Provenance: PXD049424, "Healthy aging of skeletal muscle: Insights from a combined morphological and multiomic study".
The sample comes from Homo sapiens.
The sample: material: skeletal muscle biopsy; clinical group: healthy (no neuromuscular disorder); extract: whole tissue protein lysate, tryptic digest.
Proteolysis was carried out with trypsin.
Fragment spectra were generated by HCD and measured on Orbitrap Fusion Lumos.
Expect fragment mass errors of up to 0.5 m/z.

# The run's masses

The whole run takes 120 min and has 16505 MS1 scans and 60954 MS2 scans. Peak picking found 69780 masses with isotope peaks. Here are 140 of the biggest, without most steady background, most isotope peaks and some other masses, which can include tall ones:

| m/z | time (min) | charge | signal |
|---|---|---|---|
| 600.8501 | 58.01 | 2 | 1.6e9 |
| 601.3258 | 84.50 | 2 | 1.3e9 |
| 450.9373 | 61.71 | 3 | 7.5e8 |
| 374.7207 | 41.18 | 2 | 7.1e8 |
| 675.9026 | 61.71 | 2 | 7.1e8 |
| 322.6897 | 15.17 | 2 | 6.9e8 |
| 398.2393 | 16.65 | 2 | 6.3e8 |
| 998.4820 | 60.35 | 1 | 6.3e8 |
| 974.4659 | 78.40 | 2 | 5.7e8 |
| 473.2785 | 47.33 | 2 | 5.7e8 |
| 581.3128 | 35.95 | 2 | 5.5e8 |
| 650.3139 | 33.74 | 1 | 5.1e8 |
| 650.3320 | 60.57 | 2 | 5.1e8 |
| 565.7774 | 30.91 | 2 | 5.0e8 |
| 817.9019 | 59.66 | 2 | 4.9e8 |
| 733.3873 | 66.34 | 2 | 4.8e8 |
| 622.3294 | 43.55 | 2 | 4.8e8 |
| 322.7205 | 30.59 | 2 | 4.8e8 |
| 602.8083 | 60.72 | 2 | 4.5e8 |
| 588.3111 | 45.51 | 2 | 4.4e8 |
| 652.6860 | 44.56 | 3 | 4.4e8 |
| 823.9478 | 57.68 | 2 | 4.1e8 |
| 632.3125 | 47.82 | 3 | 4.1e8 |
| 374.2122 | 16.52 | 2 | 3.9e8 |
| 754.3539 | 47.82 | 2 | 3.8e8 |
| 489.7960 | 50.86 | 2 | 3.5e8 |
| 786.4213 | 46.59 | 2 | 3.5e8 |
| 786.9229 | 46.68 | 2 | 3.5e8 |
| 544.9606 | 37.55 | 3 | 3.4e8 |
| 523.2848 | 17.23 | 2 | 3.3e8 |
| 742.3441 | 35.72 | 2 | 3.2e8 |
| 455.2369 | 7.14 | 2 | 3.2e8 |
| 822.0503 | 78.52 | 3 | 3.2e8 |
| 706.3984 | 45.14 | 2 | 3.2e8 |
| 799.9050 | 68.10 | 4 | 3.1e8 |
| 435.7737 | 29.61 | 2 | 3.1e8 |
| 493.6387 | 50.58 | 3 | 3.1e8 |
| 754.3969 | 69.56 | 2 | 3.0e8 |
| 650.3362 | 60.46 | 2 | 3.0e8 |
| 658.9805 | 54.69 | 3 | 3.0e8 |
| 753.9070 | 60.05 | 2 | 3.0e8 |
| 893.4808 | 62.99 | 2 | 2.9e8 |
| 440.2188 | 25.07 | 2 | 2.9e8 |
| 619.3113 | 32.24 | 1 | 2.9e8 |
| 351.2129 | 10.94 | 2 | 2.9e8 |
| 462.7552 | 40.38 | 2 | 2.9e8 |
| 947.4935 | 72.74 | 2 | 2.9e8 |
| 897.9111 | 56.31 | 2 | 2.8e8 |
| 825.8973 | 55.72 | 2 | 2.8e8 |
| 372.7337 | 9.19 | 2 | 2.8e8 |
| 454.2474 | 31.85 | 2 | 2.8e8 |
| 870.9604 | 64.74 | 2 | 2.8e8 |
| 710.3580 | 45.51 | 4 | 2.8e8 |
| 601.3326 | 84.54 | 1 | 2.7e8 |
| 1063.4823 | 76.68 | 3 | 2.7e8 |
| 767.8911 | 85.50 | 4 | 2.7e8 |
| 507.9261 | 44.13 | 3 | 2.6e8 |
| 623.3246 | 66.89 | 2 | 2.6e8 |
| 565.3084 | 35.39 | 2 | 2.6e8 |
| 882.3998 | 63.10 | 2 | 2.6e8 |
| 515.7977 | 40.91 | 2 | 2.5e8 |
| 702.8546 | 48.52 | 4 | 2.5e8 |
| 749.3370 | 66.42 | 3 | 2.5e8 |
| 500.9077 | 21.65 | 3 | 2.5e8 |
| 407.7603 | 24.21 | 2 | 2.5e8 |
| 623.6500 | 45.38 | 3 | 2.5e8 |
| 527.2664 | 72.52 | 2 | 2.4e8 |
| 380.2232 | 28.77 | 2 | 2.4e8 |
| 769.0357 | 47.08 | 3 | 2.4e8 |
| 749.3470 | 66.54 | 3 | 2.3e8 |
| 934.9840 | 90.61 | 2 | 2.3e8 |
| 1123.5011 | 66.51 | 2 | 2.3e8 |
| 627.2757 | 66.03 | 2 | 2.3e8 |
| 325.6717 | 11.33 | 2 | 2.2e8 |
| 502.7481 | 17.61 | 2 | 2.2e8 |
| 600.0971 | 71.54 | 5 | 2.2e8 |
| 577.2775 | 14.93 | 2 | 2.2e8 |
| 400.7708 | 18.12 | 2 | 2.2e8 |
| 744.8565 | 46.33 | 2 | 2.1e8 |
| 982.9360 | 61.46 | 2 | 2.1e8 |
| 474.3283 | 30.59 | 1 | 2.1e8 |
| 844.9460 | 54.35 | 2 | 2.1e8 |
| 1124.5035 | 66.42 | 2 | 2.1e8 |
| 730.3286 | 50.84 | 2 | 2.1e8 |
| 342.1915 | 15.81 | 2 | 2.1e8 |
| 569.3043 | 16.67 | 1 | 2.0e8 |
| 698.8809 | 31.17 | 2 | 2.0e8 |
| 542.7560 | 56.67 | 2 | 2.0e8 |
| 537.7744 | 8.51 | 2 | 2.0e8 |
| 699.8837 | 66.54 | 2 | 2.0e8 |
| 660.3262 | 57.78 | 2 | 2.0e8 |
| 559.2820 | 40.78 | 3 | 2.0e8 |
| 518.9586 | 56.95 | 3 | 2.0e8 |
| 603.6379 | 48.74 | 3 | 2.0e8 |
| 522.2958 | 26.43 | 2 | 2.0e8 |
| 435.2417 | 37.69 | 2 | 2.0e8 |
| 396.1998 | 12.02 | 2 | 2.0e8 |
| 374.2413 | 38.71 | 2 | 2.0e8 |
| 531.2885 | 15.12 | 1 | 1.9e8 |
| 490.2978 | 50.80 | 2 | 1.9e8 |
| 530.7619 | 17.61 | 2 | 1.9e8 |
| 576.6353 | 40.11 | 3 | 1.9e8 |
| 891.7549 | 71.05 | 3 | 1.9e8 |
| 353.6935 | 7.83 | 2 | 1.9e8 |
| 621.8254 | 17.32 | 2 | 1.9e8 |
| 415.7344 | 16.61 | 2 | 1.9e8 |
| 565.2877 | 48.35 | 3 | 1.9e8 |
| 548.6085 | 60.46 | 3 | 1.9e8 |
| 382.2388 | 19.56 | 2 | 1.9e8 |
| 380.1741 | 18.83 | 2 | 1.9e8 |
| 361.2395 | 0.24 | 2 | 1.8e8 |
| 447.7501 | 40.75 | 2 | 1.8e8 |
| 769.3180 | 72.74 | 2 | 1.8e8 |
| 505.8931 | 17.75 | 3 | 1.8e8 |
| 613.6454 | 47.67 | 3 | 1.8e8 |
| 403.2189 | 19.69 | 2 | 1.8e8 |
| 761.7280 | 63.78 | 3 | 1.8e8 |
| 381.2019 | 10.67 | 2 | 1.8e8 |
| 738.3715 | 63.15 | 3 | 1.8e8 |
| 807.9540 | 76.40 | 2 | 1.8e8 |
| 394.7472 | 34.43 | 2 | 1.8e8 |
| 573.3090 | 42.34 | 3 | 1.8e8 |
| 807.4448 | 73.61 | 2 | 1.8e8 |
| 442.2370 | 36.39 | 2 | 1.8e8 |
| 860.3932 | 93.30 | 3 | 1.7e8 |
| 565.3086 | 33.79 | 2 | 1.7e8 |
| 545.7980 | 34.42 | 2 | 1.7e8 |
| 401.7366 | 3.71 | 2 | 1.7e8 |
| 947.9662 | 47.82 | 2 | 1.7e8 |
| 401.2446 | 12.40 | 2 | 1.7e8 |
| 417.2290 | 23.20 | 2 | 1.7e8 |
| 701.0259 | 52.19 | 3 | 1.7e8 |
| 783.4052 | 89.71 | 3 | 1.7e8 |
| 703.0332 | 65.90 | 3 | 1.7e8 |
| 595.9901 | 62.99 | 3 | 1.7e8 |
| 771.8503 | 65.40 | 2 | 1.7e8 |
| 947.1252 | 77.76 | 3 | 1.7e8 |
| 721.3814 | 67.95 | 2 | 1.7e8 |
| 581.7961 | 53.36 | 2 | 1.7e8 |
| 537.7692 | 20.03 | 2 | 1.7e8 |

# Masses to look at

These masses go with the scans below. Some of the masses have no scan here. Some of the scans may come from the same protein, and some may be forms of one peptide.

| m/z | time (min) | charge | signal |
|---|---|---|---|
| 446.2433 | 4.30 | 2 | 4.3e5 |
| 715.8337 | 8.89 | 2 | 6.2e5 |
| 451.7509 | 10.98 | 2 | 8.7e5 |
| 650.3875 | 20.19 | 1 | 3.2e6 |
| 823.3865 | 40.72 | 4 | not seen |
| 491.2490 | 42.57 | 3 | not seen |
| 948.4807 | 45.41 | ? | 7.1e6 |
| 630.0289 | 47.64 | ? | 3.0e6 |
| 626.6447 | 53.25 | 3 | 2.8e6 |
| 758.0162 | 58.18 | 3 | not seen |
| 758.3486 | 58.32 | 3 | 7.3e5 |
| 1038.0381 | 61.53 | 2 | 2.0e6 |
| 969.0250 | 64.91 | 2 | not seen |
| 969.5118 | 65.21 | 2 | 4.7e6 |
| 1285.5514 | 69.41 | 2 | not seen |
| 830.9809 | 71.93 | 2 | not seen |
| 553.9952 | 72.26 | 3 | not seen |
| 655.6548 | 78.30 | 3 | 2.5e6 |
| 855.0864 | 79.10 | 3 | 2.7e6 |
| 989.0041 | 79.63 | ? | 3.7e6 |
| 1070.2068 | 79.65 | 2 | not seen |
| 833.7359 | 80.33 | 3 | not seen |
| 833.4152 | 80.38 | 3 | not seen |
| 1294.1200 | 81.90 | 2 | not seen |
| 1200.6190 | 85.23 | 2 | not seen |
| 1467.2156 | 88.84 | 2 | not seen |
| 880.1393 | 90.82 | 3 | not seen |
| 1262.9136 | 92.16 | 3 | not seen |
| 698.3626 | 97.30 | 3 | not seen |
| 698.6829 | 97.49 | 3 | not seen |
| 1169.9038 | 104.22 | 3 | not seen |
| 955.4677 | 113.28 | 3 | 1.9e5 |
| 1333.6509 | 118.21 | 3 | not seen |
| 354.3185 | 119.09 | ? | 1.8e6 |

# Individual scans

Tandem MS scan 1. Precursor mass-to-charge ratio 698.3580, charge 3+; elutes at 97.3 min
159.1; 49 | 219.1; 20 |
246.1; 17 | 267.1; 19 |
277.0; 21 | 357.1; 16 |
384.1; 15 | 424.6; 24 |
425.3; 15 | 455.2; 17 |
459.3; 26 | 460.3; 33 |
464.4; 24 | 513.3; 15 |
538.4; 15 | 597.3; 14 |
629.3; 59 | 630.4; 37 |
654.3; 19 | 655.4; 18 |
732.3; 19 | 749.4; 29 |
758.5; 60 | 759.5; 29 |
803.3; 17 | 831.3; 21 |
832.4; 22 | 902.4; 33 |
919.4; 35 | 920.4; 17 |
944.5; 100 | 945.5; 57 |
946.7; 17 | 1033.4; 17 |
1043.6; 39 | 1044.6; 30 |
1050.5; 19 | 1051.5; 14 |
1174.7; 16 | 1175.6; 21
Putative peptide: YMNSGPVVAMVWEGLNVVK (high, 90%)
Protein: Nucleoside diphosphate kinase B (NME2, P22392) (or a close relative)
Peak labels:
159.1: W immonium
246.1: y2
267.1: a2
277.0: b2-18 or b5^2
459.3: y4
460.3: b9^2
513.3: y9-18^2
629.3: y6
732.3: b7-17
749.4: b7
758.5: y7
759.5: y7 isotope
831.3: b8-17
919.4: b9
920.4: b9 isotope
944.5: y8
945.5: y8 isotope
1033.4: b10-17
1043.6: y9
1044.6: y9 isotope
1050.5: b10
1051.5: b10 isotope
1174.7: y10

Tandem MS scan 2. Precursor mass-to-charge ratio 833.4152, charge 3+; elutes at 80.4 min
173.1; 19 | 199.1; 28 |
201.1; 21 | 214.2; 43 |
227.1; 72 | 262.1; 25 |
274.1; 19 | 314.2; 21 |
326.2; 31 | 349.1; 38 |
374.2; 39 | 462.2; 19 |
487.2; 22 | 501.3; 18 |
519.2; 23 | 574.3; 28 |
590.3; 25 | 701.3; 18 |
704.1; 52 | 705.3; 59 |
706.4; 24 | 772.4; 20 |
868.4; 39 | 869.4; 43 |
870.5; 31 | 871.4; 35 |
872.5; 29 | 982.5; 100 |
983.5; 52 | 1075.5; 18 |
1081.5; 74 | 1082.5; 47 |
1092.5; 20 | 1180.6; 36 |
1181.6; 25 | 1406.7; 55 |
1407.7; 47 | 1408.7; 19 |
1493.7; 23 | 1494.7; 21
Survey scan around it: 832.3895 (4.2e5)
Putative peptide: VNFGTPEFLSPEVVNYDQISDK (high, 90%)
Protein: Myosin light chain kinase 2, skeletal/cardiac muscle (MYLK2, Q9H1R3)
Peak labels:
214.2: b2
262.1: y2
349.1: y3
462.2: y4
501.3: b5-18
519.2: b5
590.3: y5
704.1: y12^2
705.3: y6
706.4: y6 isotope
868.4: y7
982.5: y8
983.5: y8 isotope
1075.5: b10-17 or b19^2
1081.5: y9
1082.5: y9 isotope
1092.5: b10
1180.6: y10
1181.6: y10 isotope
1406.7: y12
1407.7: y12 isotope
1493.7: y13
1494.7: y13 isotope

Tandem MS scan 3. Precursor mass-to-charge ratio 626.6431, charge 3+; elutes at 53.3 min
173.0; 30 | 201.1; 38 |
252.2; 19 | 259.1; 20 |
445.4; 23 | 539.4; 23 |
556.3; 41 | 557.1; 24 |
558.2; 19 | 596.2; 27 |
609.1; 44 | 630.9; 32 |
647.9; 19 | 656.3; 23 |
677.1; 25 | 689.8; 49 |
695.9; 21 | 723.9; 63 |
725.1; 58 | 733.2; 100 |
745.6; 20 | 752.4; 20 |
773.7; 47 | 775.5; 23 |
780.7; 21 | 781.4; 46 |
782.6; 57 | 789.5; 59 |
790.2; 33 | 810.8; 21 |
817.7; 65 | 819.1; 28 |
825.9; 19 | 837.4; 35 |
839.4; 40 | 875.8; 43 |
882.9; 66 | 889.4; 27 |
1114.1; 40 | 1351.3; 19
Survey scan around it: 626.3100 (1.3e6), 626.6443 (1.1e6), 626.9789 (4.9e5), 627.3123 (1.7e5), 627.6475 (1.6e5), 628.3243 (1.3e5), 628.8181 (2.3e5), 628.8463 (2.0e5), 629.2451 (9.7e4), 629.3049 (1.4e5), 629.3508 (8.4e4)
Putative peptide: WLQ(+0.98)ETSKDSSGTKPANK (very low, 15%); WLQETSKDSSGTKPANK via the M+1 peak (very low, 10%)
Protein: Host cell factor 1 (HCFC1, P51610), if the peptide is right
Peak labels (first sequence):
445.4: y9^2
773.7: b14^2
889.4: y9

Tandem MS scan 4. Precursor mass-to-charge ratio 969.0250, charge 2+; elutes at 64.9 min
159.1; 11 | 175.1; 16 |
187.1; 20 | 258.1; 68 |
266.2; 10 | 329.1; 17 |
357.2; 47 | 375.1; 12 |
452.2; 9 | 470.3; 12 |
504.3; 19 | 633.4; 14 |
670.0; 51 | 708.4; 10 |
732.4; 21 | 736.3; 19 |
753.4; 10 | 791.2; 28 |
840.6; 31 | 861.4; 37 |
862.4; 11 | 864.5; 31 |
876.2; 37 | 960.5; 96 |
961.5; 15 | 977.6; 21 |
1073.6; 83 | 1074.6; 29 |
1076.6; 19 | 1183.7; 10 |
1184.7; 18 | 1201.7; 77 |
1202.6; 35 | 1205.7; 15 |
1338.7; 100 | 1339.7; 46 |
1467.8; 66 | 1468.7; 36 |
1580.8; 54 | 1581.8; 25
Putative peptide: SVAVLEHQLVEVEETVR (very high, 99%)
Protein: Tripartite motif-containing protein 72 (TRIM72, Q6ZMU5)
Peak labels:
159.1: a2
175.1: y1
187.1: b2
258.1: b3
329.1: a4
357.2: b4
375.1: y3
452.2: b5-18
470.3: b5
504.3: y4
633.4: y5
670.0: y11^2
708.4: a7
732.4: y6
736.3: b7
791.2: y13^2
840.6: y14^2
861.4: y7
862.4: y7 isotope
864.5: b8
876.2: y15^2
960.5: y8
961.5: y8 isotope
977.6: b9
1073.6: y9
1074.6: y9 isotope
1076.6: b10
1183.7: y10-18
1184.7: y10-17
1201.7: y10
1202.6: y10 isotope
1205.7: b11
1338.7: y11
1339.7: y11 isotope
1467.8: y12
1468.7: y12 isotope
1580.8: y13
1581.8: y13 isotope

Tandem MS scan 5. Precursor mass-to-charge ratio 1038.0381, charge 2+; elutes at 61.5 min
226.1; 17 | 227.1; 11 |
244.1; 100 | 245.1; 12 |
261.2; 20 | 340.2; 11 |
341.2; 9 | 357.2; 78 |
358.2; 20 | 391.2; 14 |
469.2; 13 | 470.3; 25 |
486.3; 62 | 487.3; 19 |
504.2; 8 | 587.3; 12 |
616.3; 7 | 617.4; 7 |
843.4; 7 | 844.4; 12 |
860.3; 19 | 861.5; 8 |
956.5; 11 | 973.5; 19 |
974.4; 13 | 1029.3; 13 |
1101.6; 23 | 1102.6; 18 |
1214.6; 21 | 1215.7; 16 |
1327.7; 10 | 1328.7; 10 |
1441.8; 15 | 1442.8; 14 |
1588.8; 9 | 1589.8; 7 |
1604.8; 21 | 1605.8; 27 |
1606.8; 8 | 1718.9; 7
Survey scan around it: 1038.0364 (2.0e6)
Putative peptide: DQLIYN(+0.98)LLKEEQTPQNK (moderate, 80%)
Protein: L-lactate dehydrogenase A chain (LDHA, P00338), if the peptide is right
Peak labels:
226.1: b2-18
244.1: b2
261.2: y2
340.2: b3-17
357.2: b3
358.2: b3 isotope
469.2: y4-17
470.3: b4
486.3: y4
587.3: y5
616.3: b5-17
843.4: b7-18
844.4: y7 or b7-17
860.3: y14^2
861.5: b7
956.5: b8-18
973.5: y8
1029.3: precursor-18^2
1101.6: y9
1214.6: y10
1215.7: y10 isotope
1327.7: y11
1328.7: y11 isotope
1442.8: y12
1588.8: y13-17
1605.8: y13
1606.8: y13 isotope
1718.9: y14

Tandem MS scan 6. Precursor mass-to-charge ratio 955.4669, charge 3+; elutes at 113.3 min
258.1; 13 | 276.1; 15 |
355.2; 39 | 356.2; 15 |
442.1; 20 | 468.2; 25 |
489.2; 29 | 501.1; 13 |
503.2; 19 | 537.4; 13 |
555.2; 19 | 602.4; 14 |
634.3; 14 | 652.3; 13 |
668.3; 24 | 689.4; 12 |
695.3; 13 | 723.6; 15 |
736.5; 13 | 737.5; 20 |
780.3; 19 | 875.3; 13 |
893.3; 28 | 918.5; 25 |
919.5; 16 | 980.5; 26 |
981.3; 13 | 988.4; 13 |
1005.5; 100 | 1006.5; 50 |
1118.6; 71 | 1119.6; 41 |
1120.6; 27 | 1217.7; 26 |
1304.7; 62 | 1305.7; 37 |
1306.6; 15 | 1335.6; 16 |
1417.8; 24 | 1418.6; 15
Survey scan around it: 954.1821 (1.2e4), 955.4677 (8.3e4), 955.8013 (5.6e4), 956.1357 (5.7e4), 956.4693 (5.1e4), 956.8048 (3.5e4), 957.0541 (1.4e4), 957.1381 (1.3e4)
Putative peptide: EEDFMQLSPQELISVISNDSLNVEK (very high, 99%)
Protein: Kelch-like protein 41 (KLHL41, O60662)
Peak labels:
258.1: y2-18
276.1: y2
489.2: y4
503.2: b4-18
602.4: y5
634.3: b5-18
652.3: b5
689.4: y6
780.3: b6
875.3: b7-18
893.3: b7
918.5: y8
919.5: y8 isotope
980.5: b8
981.3: b8 isotope
988.4: y9-17
1005.5: y9
1006.5: y9 isotope
1118.6: y10
1119.6: y10 isotope
1217.7: y11
1304.7: y12
1305.7: y12 isotope
1417.8: y13
1418.6: y13 isotope

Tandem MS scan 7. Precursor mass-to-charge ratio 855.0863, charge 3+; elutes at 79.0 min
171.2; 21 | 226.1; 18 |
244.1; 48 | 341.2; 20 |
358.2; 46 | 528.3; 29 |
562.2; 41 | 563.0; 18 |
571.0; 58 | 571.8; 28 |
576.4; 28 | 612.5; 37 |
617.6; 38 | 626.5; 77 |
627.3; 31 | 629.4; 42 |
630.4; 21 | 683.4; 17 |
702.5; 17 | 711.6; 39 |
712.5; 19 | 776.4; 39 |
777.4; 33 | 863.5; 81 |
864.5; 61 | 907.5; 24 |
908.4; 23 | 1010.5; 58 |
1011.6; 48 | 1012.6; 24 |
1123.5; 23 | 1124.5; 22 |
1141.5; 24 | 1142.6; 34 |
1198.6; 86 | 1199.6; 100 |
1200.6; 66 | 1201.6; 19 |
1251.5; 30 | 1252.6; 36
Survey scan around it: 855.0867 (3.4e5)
Putative peptide: TPGTWNHITDQIGMFSFTGLNPK via the M+1 peak (moderate, 80%); TPGTWNHITDQ(+0.98)IGMFSFTGLNPK (very low, 5%)
Protein: Aspartate aminotransferase, cytoplasmic (GOT1, P17174)
Peak labels (first sequence):
171.2: a2
226.1: y2-18
244.1: y2
341.2: y3-17
358.2: y3
528.3: y5
562.2: b10^2
626.5: b11^2
629.4: y6
630.4: y6 isotope
702.5: b13-18^2
711.6: b13^2
776.4: y7
863.5: y8
907.5: b8
1010.5: y9
1011.6: y9 isotope
1123.5: b10
1141.5: y10
1198.6: y11
1199.6: b22-18^2
1251.5: b11

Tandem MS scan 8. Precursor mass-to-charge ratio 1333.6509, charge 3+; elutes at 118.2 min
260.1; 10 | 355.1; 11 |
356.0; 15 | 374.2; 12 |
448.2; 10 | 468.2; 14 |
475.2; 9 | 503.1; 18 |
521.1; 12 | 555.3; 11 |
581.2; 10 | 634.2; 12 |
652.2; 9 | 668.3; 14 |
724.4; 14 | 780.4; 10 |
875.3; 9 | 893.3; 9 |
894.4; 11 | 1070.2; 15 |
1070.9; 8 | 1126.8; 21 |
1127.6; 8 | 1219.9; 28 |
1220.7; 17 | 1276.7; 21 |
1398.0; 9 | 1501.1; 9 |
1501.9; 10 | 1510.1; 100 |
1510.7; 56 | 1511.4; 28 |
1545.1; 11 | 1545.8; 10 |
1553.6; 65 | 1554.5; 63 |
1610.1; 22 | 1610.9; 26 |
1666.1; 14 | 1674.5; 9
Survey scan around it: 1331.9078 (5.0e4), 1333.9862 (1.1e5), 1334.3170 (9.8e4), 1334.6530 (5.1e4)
Putative peptide: EEDFMQLSPQELISVISNDSLNVEKEEAVFEAVMK via the M+1 peak (low, 40%); EEDFMQLSPQELISVISNDSLN(+0.98)VEKEEAVFEAVMK (very low, 20%); EEDFMQLSPQELISVISN(+0.98)DSLNVEKEEAVFEAVMK (very low, 20%); EEDFMQLSPQ(+0.98)ELISVISNDSLNVEKEEAVFEAVMK (very low, 5%)
Protein: Kelch-like protein 41 (KLHL41, O60662)
Peak labels (first sequence):
260.1: y2-18
356.0: b3-18
374.2: b3
448.2: y4
503.1: b4-18
521.1: b4
634.2: b5-18
652.2: b5
724.4: y6
780.4: b6
875.3: b7-18
893.3: b7
894.4: y8
1070.2: y19^2
1126.8: y20^2
1219.9: y22^2
1510.1: y27^2
1553.6: y28^2
1610.1: y29^2

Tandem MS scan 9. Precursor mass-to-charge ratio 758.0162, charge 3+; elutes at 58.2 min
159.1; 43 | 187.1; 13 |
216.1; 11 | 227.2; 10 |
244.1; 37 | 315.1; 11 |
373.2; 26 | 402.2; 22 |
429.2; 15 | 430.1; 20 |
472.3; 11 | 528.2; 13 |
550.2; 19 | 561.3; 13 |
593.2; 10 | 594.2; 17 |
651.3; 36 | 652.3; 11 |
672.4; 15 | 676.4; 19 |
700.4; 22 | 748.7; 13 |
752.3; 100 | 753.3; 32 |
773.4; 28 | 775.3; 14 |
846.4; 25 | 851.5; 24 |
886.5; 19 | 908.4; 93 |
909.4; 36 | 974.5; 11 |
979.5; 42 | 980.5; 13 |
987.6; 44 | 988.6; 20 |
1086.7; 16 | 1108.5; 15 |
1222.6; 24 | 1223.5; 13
Putative peptide: DAGWYTVSAVNEAGVTTC(+57.02)NTR (very high, 99%)
Protein: Myotilin (MYOT, Q9UBF9)
Peak labels:
159.1: W immonium
187.1: b2
216.1: a3
244.1: b3
373.2: y3-17
402.2: a4
430.1: b4
550.2: y4
593.2: b5
651.3: y5
652.3: y5 isotope
676.4: b6-18
752.3: y6
753.3: y6 isotope
775.3: b7-18
851.5: y7
908.4: y8
909.4: y8 isotope
979.5: y9
980.5: y9 isotope
1108.5: y10
1222.6: y11
1223.5: y11 isotope

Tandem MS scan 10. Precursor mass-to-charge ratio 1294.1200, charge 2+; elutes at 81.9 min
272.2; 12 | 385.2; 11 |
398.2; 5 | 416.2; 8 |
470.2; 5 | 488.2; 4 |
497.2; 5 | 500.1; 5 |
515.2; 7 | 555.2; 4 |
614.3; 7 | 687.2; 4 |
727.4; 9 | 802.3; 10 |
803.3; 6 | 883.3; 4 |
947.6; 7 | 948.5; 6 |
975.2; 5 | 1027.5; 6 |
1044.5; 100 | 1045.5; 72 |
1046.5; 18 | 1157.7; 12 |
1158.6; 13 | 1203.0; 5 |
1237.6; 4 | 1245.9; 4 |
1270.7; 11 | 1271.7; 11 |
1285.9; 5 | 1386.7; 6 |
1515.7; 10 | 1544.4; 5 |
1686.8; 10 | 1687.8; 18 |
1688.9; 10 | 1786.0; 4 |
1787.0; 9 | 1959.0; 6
Putative peptide: no reliable match

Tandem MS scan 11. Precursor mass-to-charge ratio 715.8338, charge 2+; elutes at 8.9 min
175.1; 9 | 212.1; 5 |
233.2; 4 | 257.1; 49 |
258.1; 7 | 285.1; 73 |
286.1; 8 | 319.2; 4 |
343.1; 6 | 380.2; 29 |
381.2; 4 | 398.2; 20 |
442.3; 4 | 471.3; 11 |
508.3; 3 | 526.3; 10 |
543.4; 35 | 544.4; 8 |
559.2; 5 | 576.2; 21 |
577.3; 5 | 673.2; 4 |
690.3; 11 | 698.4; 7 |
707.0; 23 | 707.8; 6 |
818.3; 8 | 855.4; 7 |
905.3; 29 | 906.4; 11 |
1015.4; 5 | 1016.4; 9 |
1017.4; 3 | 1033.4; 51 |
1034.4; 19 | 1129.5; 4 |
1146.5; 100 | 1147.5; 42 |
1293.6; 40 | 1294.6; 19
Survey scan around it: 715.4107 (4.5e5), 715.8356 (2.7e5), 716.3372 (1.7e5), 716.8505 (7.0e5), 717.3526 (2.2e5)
Putative peptide: HFIQSQNPC(+57.02)GSR (very high, 99%)
Protein: Myotilin (MYOT, Q9UBF9)
Peak labels:
175.1: y1
257.1: a2
285.1: b2
319.2: y3
380.2: b3-18
398.2: b3
508.3: b4-18
526.3: b4
559.2: y5-17
576.2: y5
577.3: y5 isotope
673.2: y6-17
690.3: y6
707.0: precursor-18^2
818.3: y7
855.4: b7
905.3: y8
906.4: y8 isotope
1015.4: y9-18
1016.4: y9-17
1017.4: y9-17 isotope
1033.4: y9
1034.4: y9 isotope
1129.5: y10-17
1146.5: y10
1147.5: y10 isotope
1293.6: y11
1294.6: y11 isotope

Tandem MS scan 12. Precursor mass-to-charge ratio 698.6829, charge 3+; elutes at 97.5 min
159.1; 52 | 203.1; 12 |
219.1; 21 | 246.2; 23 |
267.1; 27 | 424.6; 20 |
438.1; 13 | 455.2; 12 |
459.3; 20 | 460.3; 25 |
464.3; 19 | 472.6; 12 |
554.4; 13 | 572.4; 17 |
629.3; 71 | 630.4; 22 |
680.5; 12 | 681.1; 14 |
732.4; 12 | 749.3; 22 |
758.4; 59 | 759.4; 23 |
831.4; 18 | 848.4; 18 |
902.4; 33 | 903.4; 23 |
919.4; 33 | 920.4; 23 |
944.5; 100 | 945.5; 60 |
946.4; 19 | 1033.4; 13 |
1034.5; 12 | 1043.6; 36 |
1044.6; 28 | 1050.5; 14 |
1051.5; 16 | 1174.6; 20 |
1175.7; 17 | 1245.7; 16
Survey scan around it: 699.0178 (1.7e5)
Against scan 1, this peptide measures about 0.97 Da heavier. Recurring here: scan 1's y2, y4, y6, y7, y8, y9 and y10.
Putative peptide: YMN(+0.98)SGPVVAMVWEGLNVVK (moderate, 65%); YMNSGPVVAMVWEGLNVVK via the M+1 peak (very low, 15%)
Protein: Nucleoside diphosphate kinase B (NME2, P22392) (or a close relative), if the peptide is right
Peak labels (first sequence):
159.1: W immonium
246.2: y2
267.1: a2
459.3: y4
554.4: y5-18
572.4: y5
629.3: y6
630.4: y6 isotope
758.4: y7
759.4: y7 isotope
831.4: b8-18
902.4: b9-18
903.4: b9-18 isotope
944.5: y8
945.5: y8 isotope
1033.4: b10-18
1043.6: y9
1044.6: y9 isotope
1051.5: b10
1174.6: y10
1175.7: y10 isotope
1245.7: y11

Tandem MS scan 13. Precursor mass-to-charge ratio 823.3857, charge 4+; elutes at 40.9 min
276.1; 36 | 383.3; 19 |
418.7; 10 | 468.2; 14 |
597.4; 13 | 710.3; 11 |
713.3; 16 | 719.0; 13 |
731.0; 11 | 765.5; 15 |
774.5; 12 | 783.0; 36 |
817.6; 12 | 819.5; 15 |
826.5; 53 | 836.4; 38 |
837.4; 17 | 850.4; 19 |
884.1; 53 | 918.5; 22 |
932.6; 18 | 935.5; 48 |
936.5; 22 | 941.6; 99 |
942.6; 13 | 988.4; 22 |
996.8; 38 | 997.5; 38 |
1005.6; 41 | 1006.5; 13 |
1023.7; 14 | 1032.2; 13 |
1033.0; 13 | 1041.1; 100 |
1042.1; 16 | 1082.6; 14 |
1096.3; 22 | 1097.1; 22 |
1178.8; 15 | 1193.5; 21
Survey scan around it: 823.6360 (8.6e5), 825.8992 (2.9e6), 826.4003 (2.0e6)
Putative peptide: LLGPQNAAAVFQAQDDSGAQDSQQHNSEHAR (very high, 99%)
Protein: Myotilin (MYOT, Q9UBF9)
Peak labels:
383.3: y3 or b8^2
418.7: b9^2
597.4: y10^2
713.3: y6
719.0: y12^2
765.5: b8
783.0: y14^2
826.5: y15^2
836.4: b9
837.4: b9 isotope
850.4: y7
884.1: y16^2
918.5: b10-17
932.6: y17-18^2
935.5: b10
936.5: b10 isotope
941.6: y17^2
1005.6: y18^2
1041.1: y19^2
1082.6: b11
1178.8: y21^2
1193.5: y10

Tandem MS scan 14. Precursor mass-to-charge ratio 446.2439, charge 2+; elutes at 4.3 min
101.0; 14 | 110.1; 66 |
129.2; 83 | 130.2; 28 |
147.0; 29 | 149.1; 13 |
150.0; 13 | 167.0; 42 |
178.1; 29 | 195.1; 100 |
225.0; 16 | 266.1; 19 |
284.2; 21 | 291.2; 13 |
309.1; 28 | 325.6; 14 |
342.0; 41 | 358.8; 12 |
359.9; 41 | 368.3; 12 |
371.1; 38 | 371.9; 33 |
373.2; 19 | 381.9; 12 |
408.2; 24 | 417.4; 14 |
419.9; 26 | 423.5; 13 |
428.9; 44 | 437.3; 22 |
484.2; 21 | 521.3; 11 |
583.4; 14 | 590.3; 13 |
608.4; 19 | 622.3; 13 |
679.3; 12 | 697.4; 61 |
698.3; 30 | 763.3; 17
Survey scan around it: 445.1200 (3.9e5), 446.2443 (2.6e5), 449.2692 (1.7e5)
Putative peptide: GHNVISHK (very high, 99%)
Protein: Kelch-like protein 41 (KLHL41, O60662)
Peak labels:
110.1: H immonium
129.2: y1-18
147.0: y1
167.0: a2
195.1: b2
266.1: y2-18
284.2: y2
291.2: b3-18
309.1: b3
371.1: y3
373.2: b7^2
408.2: b4
437.3: precursor-18^2
484.2: y4
521.3: b5
583.4: y5
590.3: b6-18
608.4: b6
679.3: y6-18
697.4: y6
698.3: y6 isotope

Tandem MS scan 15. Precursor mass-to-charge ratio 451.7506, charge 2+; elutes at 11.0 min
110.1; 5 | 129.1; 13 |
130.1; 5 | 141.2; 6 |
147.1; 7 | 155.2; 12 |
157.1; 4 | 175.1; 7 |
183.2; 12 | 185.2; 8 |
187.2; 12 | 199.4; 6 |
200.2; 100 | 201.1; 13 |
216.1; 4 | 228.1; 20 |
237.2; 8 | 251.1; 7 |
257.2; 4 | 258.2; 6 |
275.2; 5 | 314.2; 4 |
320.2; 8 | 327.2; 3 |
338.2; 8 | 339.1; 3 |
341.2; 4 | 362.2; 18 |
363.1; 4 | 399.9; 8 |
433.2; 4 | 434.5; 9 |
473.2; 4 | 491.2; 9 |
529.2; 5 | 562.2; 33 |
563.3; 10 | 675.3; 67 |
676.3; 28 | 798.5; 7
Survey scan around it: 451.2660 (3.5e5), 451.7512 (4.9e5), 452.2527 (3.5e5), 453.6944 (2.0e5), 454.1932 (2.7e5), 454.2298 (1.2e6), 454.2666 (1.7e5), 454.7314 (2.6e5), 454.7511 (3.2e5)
Putative peptide: NILAESQK (very high, 99%)
Protein: Myosin light chain kinase 2, skeletal/cardiac muscle (MYLK2, Q9H1R3)
Peak labels:
129.1: y1-18
147.1: y1
200.2: a2
228.1: b2
257.2: y2-18
258.2: y2-17
275.2: y2
338.2: y6^2
341.2: b3
362.2: y3
363.1: y3 isotope
473.2: y4-18
491.2: y4
562.2: y5
563.3: y5 isotope
675.3: y6
676.3: y6 isotope

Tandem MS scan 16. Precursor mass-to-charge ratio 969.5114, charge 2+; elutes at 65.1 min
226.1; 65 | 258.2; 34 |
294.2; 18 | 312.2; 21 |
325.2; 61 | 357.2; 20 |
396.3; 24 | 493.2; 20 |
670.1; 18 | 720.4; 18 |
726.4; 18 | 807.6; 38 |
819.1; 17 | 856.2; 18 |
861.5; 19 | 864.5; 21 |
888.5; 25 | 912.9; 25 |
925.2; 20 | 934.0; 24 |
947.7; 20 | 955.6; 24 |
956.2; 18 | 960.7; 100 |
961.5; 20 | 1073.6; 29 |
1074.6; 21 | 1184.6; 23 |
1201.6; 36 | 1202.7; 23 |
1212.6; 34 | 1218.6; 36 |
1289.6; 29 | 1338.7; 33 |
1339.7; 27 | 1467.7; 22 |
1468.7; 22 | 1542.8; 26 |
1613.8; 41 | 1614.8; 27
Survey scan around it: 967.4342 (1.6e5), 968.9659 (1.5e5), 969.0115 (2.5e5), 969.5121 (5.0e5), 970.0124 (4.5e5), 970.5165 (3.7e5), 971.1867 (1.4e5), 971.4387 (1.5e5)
Putative peptide: SVAVLEHQLVEVEETVR via the M+1 peak (low, 50%); SVAVLEHQ(+0.98)LVEVEETVR (very low, 20%)
Protein: Tripartite motif-containing protein 72 (TRIM72, Q6ZMU5), if the peptide is right
Peak labels (first sequence):
258.2: b3
357.2: b4
670.1: y11^2
861.5: y7
864.5: b8
1073.6: y9
1074.6: y9 isotope
1184.6: y10-17
1201.6: y10
1202.7: y10 isotope
1338.7: y11
1339.7: y11 isotope
1467.7: y12
1468.7: y12 isotope

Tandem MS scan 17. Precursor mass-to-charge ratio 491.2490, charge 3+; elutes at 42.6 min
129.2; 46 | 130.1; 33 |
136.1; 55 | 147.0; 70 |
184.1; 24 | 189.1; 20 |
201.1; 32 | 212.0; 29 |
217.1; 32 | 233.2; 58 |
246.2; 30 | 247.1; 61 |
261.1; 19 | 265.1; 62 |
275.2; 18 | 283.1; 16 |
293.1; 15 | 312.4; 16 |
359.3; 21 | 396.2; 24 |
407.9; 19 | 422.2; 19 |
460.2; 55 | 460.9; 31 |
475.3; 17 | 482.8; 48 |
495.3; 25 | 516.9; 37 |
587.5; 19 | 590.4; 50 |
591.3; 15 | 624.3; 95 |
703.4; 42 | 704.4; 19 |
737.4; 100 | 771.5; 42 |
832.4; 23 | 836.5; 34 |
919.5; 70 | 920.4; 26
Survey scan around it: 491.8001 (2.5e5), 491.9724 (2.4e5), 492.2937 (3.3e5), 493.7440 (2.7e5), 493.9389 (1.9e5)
Putative peptide: EYFLSEIDEAKK (very high, 99%)
Protein: Kelch-like protein 41 (KLHL41, O60662)
Peak labels:
129.2: y1-18
136.1: Y immonium
147.0: y1
265.1: a2
275.2: y2
293.1: b2
407.9: y7-18^2
422.2: b3-18
460.2: y8^2
475.3: y4
516.9: y9^2
590.4: y5 or y10^2
703.4: y6
704.4: y6 isotope
832.4: y7
919.5: y8
920.4: y8 isotope

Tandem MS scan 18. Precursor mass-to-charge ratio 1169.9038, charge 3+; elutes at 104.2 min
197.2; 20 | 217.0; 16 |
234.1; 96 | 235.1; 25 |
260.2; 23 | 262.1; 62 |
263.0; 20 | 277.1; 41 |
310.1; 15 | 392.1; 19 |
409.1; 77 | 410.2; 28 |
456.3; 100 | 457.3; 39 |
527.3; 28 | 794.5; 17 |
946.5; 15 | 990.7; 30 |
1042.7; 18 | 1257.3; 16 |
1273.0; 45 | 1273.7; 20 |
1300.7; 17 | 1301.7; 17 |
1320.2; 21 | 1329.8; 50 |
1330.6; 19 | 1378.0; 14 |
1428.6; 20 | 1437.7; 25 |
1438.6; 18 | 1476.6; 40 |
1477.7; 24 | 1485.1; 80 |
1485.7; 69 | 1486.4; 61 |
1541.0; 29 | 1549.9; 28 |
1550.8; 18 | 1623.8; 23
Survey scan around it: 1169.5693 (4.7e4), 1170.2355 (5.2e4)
Putative peptide: NFFEPTLLCNVTQDMLCTHEETFGPLAPVIK (high, 90%)
Protein: Succinate-semialdehyde dehydrogenase, mitochondrial (ALDH5A1, P51649)
Peak labels:
234.1: a2
260.2: y2
262.1: b2
392.1: b3-17
409.1: b3
410.2: b3 isotope
456.3: y4
457.3: y4 isotope
527.3: y5
794.5: y8
1042.7: y10
1273.7: y23^2
1300.7: y12
1301.7: y12 isotope
1329.8: y24^2
1437.7: y13 or y26^2
1485.7: y27^2
1623.8: y29^2 or y15-18

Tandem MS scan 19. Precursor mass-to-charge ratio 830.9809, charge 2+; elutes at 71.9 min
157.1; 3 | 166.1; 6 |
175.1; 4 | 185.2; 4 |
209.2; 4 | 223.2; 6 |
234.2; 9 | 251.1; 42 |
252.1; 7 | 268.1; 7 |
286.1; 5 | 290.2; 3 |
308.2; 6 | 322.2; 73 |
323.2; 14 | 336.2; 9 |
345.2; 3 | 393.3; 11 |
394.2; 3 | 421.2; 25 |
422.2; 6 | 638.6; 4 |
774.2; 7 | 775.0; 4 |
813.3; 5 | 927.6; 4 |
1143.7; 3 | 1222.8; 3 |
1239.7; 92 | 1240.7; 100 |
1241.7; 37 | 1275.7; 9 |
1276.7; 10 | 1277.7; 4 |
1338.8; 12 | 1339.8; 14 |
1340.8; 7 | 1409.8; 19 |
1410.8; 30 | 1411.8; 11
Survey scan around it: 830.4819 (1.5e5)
Putative peptide: LHAVPSQ(+0.98)GLWLLGLR (high, 95%)
Protein: Tripartite motif-containing protein 72 (TRIM72, Q6ZMU5)
Peak labels:
157.1: y1-18
175.1: y1
223.2: a2
234.2: b2-17
251.1: b2
322.2: b3
345.2: y3
393.3: a4
421.2: b4
422.2: b4 isotope
927.6: y8
1143.7: y10
1222.8: y11-18
1240.7: y11
1241.7: y11 isotope
1339.8: y12
1340.8: y12 isotope
1410.8: y13
1411.8: y13 isotope

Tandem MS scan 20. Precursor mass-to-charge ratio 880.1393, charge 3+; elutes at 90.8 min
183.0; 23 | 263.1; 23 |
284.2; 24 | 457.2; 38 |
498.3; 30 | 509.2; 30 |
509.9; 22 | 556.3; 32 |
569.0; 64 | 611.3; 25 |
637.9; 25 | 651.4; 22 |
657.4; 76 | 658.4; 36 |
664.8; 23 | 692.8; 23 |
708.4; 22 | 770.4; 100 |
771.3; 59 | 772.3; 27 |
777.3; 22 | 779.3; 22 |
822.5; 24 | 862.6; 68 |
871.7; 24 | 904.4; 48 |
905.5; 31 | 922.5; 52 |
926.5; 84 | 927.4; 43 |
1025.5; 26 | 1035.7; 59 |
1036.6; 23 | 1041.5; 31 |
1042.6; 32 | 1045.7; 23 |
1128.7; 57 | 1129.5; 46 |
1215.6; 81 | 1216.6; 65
Putative peptide: IPADVDPLTITSSLSSDGVLTVNGPR(+14.02) (high, 85%)
Protein: Alpha-crystallin B chain (CRYAB, P02511)
Peak labels:
457.2: y4
556.3: y5
611.3: b6
657.4: y6
658.4: y6 isotope
664.8: y13^2
708.4: y14^2 or b7
770.4: y7
771.3: y7 isotope
922.5: b9
926.5: y9
927.4: y9 isotope
1035.7: b10
1036.6: b10 isotope
1041.5: y10
1128.7: y11
1129.5: y11 isotope
1215.6: y12
1216.6: y12 isotope

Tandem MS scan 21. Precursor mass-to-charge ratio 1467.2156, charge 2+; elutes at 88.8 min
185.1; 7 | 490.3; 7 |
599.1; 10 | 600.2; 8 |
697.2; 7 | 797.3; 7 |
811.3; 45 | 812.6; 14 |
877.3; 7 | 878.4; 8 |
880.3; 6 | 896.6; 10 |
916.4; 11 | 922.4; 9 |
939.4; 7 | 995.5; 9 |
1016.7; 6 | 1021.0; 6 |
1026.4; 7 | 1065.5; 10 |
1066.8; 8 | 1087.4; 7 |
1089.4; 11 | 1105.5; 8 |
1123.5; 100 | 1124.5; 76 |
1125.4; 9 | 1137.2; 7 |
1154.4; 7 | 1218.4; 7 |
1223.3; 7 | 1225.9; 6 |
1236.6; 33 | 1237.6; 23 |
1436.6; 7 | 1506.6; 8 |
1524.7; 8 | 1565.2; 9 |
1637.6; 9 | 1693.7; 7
Putative peptide: VTTTYNQSPASFLSSILPSQPDYN(+0.98)SSK (moderate, 80%)
Protein: Myotilin (MYOT, Q9UBF9), if the peptide is right
Peak labels:
599.1: y5
697.2: y6-17
811.3: y7
877.3: b8-18
878.4: b8-17
922.4: y8-17
939.4: y8
1026.4: y9
1105.5: y10-18
1123.5: y10
1124.5: y10 isotope
1218.4: y11-18
1236.6: y11
1237.6: y11 isotope
1436.6: y13
1506.6: y14-17

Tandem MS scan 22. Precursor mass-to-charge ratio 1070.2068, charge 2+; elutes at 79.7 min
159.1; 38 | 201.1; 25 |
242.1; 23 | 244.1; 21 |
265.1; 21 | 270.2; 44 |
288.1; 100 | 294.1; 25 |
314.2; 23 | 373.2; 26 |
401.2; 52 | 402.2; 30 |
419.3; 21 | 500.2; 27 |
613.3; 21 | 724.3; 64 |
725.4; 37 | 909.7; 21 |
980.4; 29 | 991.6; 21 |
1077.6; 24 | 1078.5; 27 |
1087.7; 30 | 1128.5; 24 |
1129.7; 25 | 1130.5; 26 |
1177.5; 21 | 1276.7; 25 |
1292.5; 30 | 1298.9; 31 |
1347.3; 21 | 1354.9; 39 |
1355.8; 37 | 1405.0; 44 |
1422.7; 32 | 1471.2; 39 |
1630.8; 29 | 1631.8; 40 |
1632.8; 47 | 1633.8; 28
Putative peptide: no peptide assigned

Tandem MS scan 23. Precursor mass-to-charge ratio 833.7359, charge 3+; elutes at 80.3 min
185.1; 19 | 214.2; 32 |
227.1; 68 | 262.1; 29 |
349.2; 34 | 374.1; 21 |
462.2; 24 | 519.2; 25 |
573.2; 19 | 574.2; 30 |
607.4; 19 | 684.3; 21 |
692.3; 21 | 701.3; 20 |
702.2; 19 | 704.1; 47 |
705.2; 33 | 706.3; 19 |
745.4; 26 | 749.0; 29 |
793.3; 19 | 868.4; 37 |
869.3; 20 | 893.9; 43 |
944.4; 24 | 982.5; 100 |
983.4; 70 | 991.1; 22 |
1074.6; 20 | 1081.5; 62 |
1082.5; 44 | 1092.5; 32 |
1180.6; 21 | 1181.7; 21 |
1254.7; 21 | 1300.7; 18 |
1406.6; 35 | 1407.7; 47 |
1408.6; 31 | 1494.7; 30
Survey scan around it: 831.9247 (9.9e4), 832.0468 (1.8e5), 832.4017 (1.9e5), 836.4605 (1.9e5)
Against scan 2, the neutral mass is about 0.96 Da heavier. Recurring here: that scan's b2, b5, b10, y2, y3, y4, y7 and y12^2.
Putative peptide: VNFGTPEFLSPEVVN(+0.98)YDQISDK (moderate, 65%); VNFGTPEFLSPEVVNYDQ(+0.98)ISDK (very low, 30%)
Protein: Myosin light chain kinase 2, skeletal/cardiac muscle (MYLK2, Q9H1R3)
Peak labels (first sequence):
214.2: b2
262.1: y2
349.2: y3
462.2: y4
519.2: b5
573.2: y5-17
704.1: y12^2
745.4: b7
868.4: y7
869.3: y7 isotope
983.4: y8
991.1: y17^2
1074.6: b10-18
1082.5: y9
1092.5: b10
1300.7: b12-18
1407.7: y12
1408.6: y12 isotope
1494.7: y13

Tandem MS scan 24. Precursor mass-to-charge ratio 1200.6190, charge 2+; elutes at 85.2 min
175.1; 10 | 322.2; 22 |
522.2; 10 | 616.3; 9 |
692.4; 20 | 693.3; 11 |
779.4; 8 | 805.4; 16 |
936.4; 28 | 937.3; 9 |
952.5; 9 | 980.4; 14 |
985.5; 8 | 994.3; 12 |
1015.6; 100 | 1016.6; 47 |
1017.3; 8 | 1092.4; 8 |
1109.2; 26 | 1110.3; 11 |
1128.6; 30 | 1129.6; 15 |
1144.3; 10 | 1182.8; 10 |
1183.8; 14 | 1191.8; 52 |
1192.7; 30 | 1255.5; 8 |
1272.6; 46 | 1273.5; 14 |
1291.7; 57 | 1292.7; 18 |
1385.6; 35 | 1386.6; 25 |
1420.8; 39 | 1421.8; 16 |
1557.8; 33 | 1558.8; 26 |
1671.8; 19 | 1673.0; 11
Putative peptide: IANDN(+0.98)SLNHEYLPILGLAEFR (moderate, 80%); IAN(+0.98)DNSLNHEYLPILGLAEFR (very low, 15%)
Protein: Aspartate aminotransferase, cytoplasmic (GOT1, P17174)
Peak labels (first sequence):
175.1: y1
322.2: y2
522.2: y4
616.3: b6
692.4: y6
693.3: y6 isotope
779.4: y13^2
805.4: y7
936.4: y16^2
952.5: a9
980.4: b9
994.3: y17^2
1015.6: y9
1016.6: y9 isotope
1092.4: b10-17
1128.6: y10
1129.6: y10 isotope
1144.3: y20^2
1191.8: precursor-18^2
1255.5: b11-17
1272.6: b11
1273.5: b11 isotope
1291.7: y11
1292.7: y11 isotope
1385.6: b12
1386.6: b12 isotope
1420.8: y12
1421.8: y12 isotope
1557.8: y13
1558.8: y13 isotope
1671.8: y14

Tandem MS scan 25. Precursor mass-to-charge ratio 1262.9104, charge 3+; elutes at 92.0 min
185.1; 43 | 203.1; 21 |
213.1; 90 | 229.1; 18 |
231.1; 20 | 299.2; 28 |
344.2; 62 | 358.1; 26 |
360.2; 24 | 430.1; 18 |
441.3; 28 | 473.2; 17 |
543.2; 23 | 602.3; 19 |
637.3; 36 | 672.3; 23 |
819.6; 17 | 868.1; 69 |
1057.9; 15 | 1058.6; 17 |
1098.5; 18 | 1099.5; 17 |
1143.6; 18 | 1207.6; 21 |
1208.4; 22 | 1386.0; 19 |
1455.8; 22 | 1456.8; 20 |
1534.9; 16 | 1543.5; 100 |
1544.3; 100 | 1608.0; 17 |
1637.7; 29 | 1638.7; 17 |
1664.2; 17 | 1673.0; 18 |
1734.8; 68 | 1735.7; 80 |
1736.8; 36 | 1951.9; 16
Putative peptide: VLMVEEPSMN(+0.98)LEWLYGC(+57.02)PPPYHTFEEPVYMK (moderate, 70%); VLMVEEPSMNLEWLYGC(+57.02)PPPYHTFEEPVYMK via the M+1 peak (very low, 5%)
Protein: Cytochrome c oxidase subunit 1 (MT-CO1, P00395), if the peptide is right
Peak labels (first sequence):
185.1: a2
213.1: b2
344.2: b3
441.3: y3
637.3: y5
819.6: y13^2
868.1: y14^2
1057.9: y17^2
1143.6: y9
1207.6: y19^2
1386.0: y22^2
1534.9: y25-18^2
1543.5: y25^2
1608.0: y26^2
1637.7: y13
1638.7: y13 isotope
1673.0: y27^2
1734.8: y14
1735.7: y14 isotope
1951.9: y16

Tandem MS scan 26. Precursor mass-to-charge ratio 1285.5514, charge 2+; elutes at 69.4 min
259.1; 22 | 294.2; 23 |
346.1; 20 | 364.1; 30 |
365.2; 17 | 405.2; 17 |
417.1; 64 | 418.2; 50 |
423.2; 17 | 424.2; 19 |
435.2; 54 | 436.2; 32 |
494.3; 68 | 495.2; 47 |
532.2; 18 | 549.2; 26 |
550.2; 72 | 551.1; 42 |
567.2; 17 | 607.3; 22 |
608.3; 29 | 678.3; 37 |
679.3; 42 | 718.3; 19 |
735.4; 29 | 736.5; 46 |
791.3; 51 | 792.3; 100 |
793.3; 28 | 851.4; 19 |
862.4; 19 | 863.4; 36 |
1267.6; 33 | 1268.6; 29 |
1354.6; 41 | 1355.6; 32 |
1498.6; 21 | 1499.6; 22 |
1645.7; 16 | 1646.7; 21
Putative peptide: MIMSGNYQFGSPEWDDYSDTVK (low, 60%)
Protein: Phosphorylase b kinase gamma catalytic chain, skeletal muscle/heart isoform (PHKG1, Q16816), if the peptide is right
Peak labels:
435.2: a4
532.2: y5-17
549.2: y5
678.3: y11^2
1354.6: y11
1355.6: y11 isotope
1498.6: y13
1499.6: y13 isotope
1645.7: y14

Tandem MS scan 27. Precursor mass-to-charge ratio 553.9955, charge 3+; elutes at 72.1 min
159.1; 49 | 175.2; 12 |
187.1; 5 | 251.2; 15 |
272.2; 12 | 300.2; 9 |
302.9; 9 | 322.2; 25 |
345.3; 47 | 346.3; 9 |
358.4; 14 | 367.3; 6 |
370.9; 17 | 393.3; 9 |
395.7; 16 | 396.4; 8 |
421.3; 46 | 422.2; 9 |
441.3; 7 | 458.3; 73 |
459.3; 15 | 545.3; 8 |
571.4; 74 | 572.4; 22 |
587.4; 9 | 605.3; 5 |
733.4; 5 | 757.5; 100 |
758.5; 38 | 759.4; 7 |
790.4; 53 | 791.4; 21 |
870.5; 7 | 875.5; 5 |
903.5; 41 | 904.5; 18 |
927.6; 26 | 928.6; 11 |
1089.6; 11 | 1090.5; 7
Compared with scan 19, the neutral mass is about 0.98 Da lighter. Shared peaks include scan 19's b2, b3, b4, y1, y3 and y8.
Putative peptide: LHAVPSQGLWLLGLR (very high, 99%)
Protein: Tripartite motif-containing protein 72 (TRIM72, Q6ZMU5)
Peak labels:
159.1: W immonium
175.2: y1
251.2: b2
322.2: b3
345.3: y3
358.4: b7-18^2
367.3: b7^2
393.3: a4
395.7: b8^2
421.3: b4
422.2: b4 isotope
441.3: y4-17
458.3: y4
459.3: y4 isotope
545.3: b10^2
571.4: y5
572.4: y5 isotope
587.4: b6-18
605.3: b6
733.4: b7
757.5: y6
758.5: y6 isotope
790.4: b8
791.4: b8 isotope
870.5: y7
903.5: b9
904.5: b9 isotope
927.6: y8
928.6: y8 isotope
1089.6: b10
1090.5: b10 isotope

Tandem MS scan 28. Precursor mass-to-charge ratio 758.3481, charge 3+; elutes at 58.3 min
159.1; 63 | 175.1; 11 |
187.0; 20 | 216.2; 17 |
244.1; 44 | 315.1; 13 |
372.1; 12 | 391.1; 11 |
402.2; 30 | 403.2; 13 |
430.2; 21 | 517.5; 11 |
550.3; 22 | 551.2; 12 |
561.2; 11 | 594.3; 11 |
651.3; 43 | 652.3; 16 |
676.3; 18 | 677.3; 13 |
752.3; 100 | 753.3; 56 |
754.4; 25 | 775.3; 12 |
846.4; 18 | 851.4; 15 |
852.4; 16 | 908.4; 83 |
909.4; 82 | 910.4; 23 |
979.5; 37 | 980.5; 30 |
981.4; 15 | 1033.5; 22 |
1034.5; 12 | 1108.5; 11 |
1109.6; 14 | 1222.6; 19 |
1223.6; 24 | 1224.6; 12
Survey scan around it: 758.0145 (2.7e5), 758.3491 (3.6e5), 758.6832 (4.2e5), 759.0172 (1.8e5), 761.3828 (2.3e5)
Putative peptide: DAGWYTVSAVNEAGVTTC(+57.02)NTR via the M+1 peak (high, 85%)
Protein: Myotilin (MYOT, Q9UBF9)
Peak labels:
159.1: W immonium
175.1: y1
187.0: b2
216.2: a3
244.1: b3
402.2: a4
430.2: b4
550.3: y4
651.3: y5
652.3: y5 isotope
676.3: b6-18
752.3: y6
753.3: y6 isotope
775.3: b7-18
851.4: y7
852.4: a8
908.4: y8
979.5: y9
1108.5: y10
1222.6: y11

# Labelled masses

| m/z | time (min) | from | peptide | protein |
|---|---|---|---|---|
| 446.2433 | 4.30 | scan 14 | GHNVISHK | KLHL41 |
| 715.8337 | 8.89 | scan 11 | HFIQSQNPC(+57.02)GSR | MYOT |
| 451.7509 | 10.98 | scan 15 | NILAESQK | MYLK2 |
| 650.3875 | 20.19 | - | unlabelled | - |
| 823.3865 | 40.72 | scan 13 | LLGPQNAAAVFQAQDDSGAQDSQQHNSEHAR | MYOT |
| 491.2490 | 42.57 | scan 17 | EYFLSEIDEAKK | KLHL41 |
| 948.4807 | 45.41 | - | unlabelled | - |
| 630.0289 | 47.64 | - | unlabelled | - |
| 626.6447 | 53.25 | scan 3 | WLQ(+0.98)ETSKDSSGTKPANK (only a guess) | HCFC1, if the peptide is right |
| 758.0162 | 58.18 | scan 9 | DAGWYTVSAVNEAGVTTC(+57.02)NTR | MYOT |
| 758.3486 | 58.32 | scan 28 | DAGWYTVSAVNEAGVTTC(+57.02)NTR via the M+1 peak | MYOT |
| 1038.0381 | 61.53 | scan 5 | DQLIYN(+0.98)LLKEEQTPQNK (uncertain) | LDHA, if the peptide is right |
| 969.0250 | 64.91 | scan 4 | SVAVLEHQLVEVEETVR | TRIM72 |
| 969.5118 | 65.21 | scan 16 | SVAVLEHQLVEVEETVR via the M+1 peak (uncertain) | TRIM72, if the peptide is right |
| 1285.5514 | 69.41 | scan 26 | MIMSGNYQFGSPEWDDYSDTVK (uncertain) | PHKG1, if the peptide is right |
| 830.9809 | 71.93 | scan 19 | LHAVPSQ(+0.98)GLWLLGLR | TRIM72 |
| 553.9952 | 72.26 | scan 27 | LHAVPSQGLWLLGLR | TRIM72 |
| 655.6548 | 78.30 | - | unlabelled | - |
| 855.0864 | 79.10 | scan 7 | TPGTWNHITDQIGMFSFTGLNPK via the M+1 peak (uncertain) | GOT1 |
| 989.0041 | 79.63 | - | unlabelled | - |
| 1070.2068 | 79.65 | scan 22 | unlabelled | - |
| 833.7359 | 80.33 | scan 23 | VNFGTPEFLSPEVVN(+0.98)YDQISDK (site uncertain) | MYLK2 |
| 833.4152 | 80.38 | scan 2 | VNFGTPEFLSPEVVNYDQISDK | MYLK2 |
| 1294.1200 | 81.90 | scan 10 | unlabelled | - |
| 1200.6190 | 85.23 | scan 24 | IANDN(+0.98)SLNHEYLPILGLAEFR (site uncertain) | GOT1 |
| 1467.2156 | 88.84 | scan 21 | VTTTYNQSPASFLSSILPSQPDYN(+0.98)SSK (uncertain) | MYOT, if the peptide is right |
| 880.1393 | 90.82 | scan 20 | IPADVDPLTITSSLSSDGVLTVNGPR(+14.02) | CRYAB |
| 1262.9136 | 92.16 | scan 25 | VLMVEEPSMN(+0.98)LEWLYGC(+57.02)PPPYHTFEEPVYMK (uncertain) | MT-CO1, if the peptide is right |
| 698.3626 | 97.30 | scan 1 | YMNSGPVVAMVWEGLNVVK | NME2 (or a close relative) |
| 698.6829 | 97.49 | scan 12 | YMN(+0.98)SGPVVAMVWEGLNVVK (uncertain) | NME2 (or a close relative), if the peptide is right |
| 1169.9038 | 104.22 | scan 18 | NFFEPTLLCNVTQDMLCTHEETFGPLAPVIK | ALDH5A1 |
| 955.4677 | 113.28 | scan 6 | EEDFMQLSPQELISVISNDSLNVEK | KLHL41 |
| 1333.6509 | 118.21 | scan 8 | EEDFMQLSPQELISVISNDSLNVEKEEAVFEAVMK via the M+1 peak (modification uncertain) | KLHL41 |
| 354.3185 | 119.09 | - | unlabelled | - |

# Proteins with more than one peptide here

- Scans 2, 15 and 23: 2 peptides of Myosin light chain kinase 2, skeletal/cardiac muscle (MYLK2, Q9H1R3). These scans cover residues 198-205 and 441-462 of its 596 residues.
- Scans 4, 19 and 27: 2 peptides of Tripartite motif-containing protein 72 (TRIM72, Q6ZMU5). These scans cover residues 150-166 and 372-386 of its 477 residues. Scan 16 may belong here too.
- Scans 6, 8, 14 and 17: 4 peptides of Kelch-like protein 41 (KLHL41, O60662). These scans cover residues 60-71, 168-202 and 439-446 of its 606 residues.
- Scans 7 and 24: 2 peptides of Aspartate aminotransferase, cytoplasmic (GOT1, P17174). These scans cover residues 61-81 and 347-369 of its 413 residues.
- Scans 9, 11, 13 and 28: 3 peptides of Myotilin (MYOT, Q9UBF9). These scans cover residues 9-20, 189-219 and 417-437 of its 498 residues. Scan 21 may belong here too.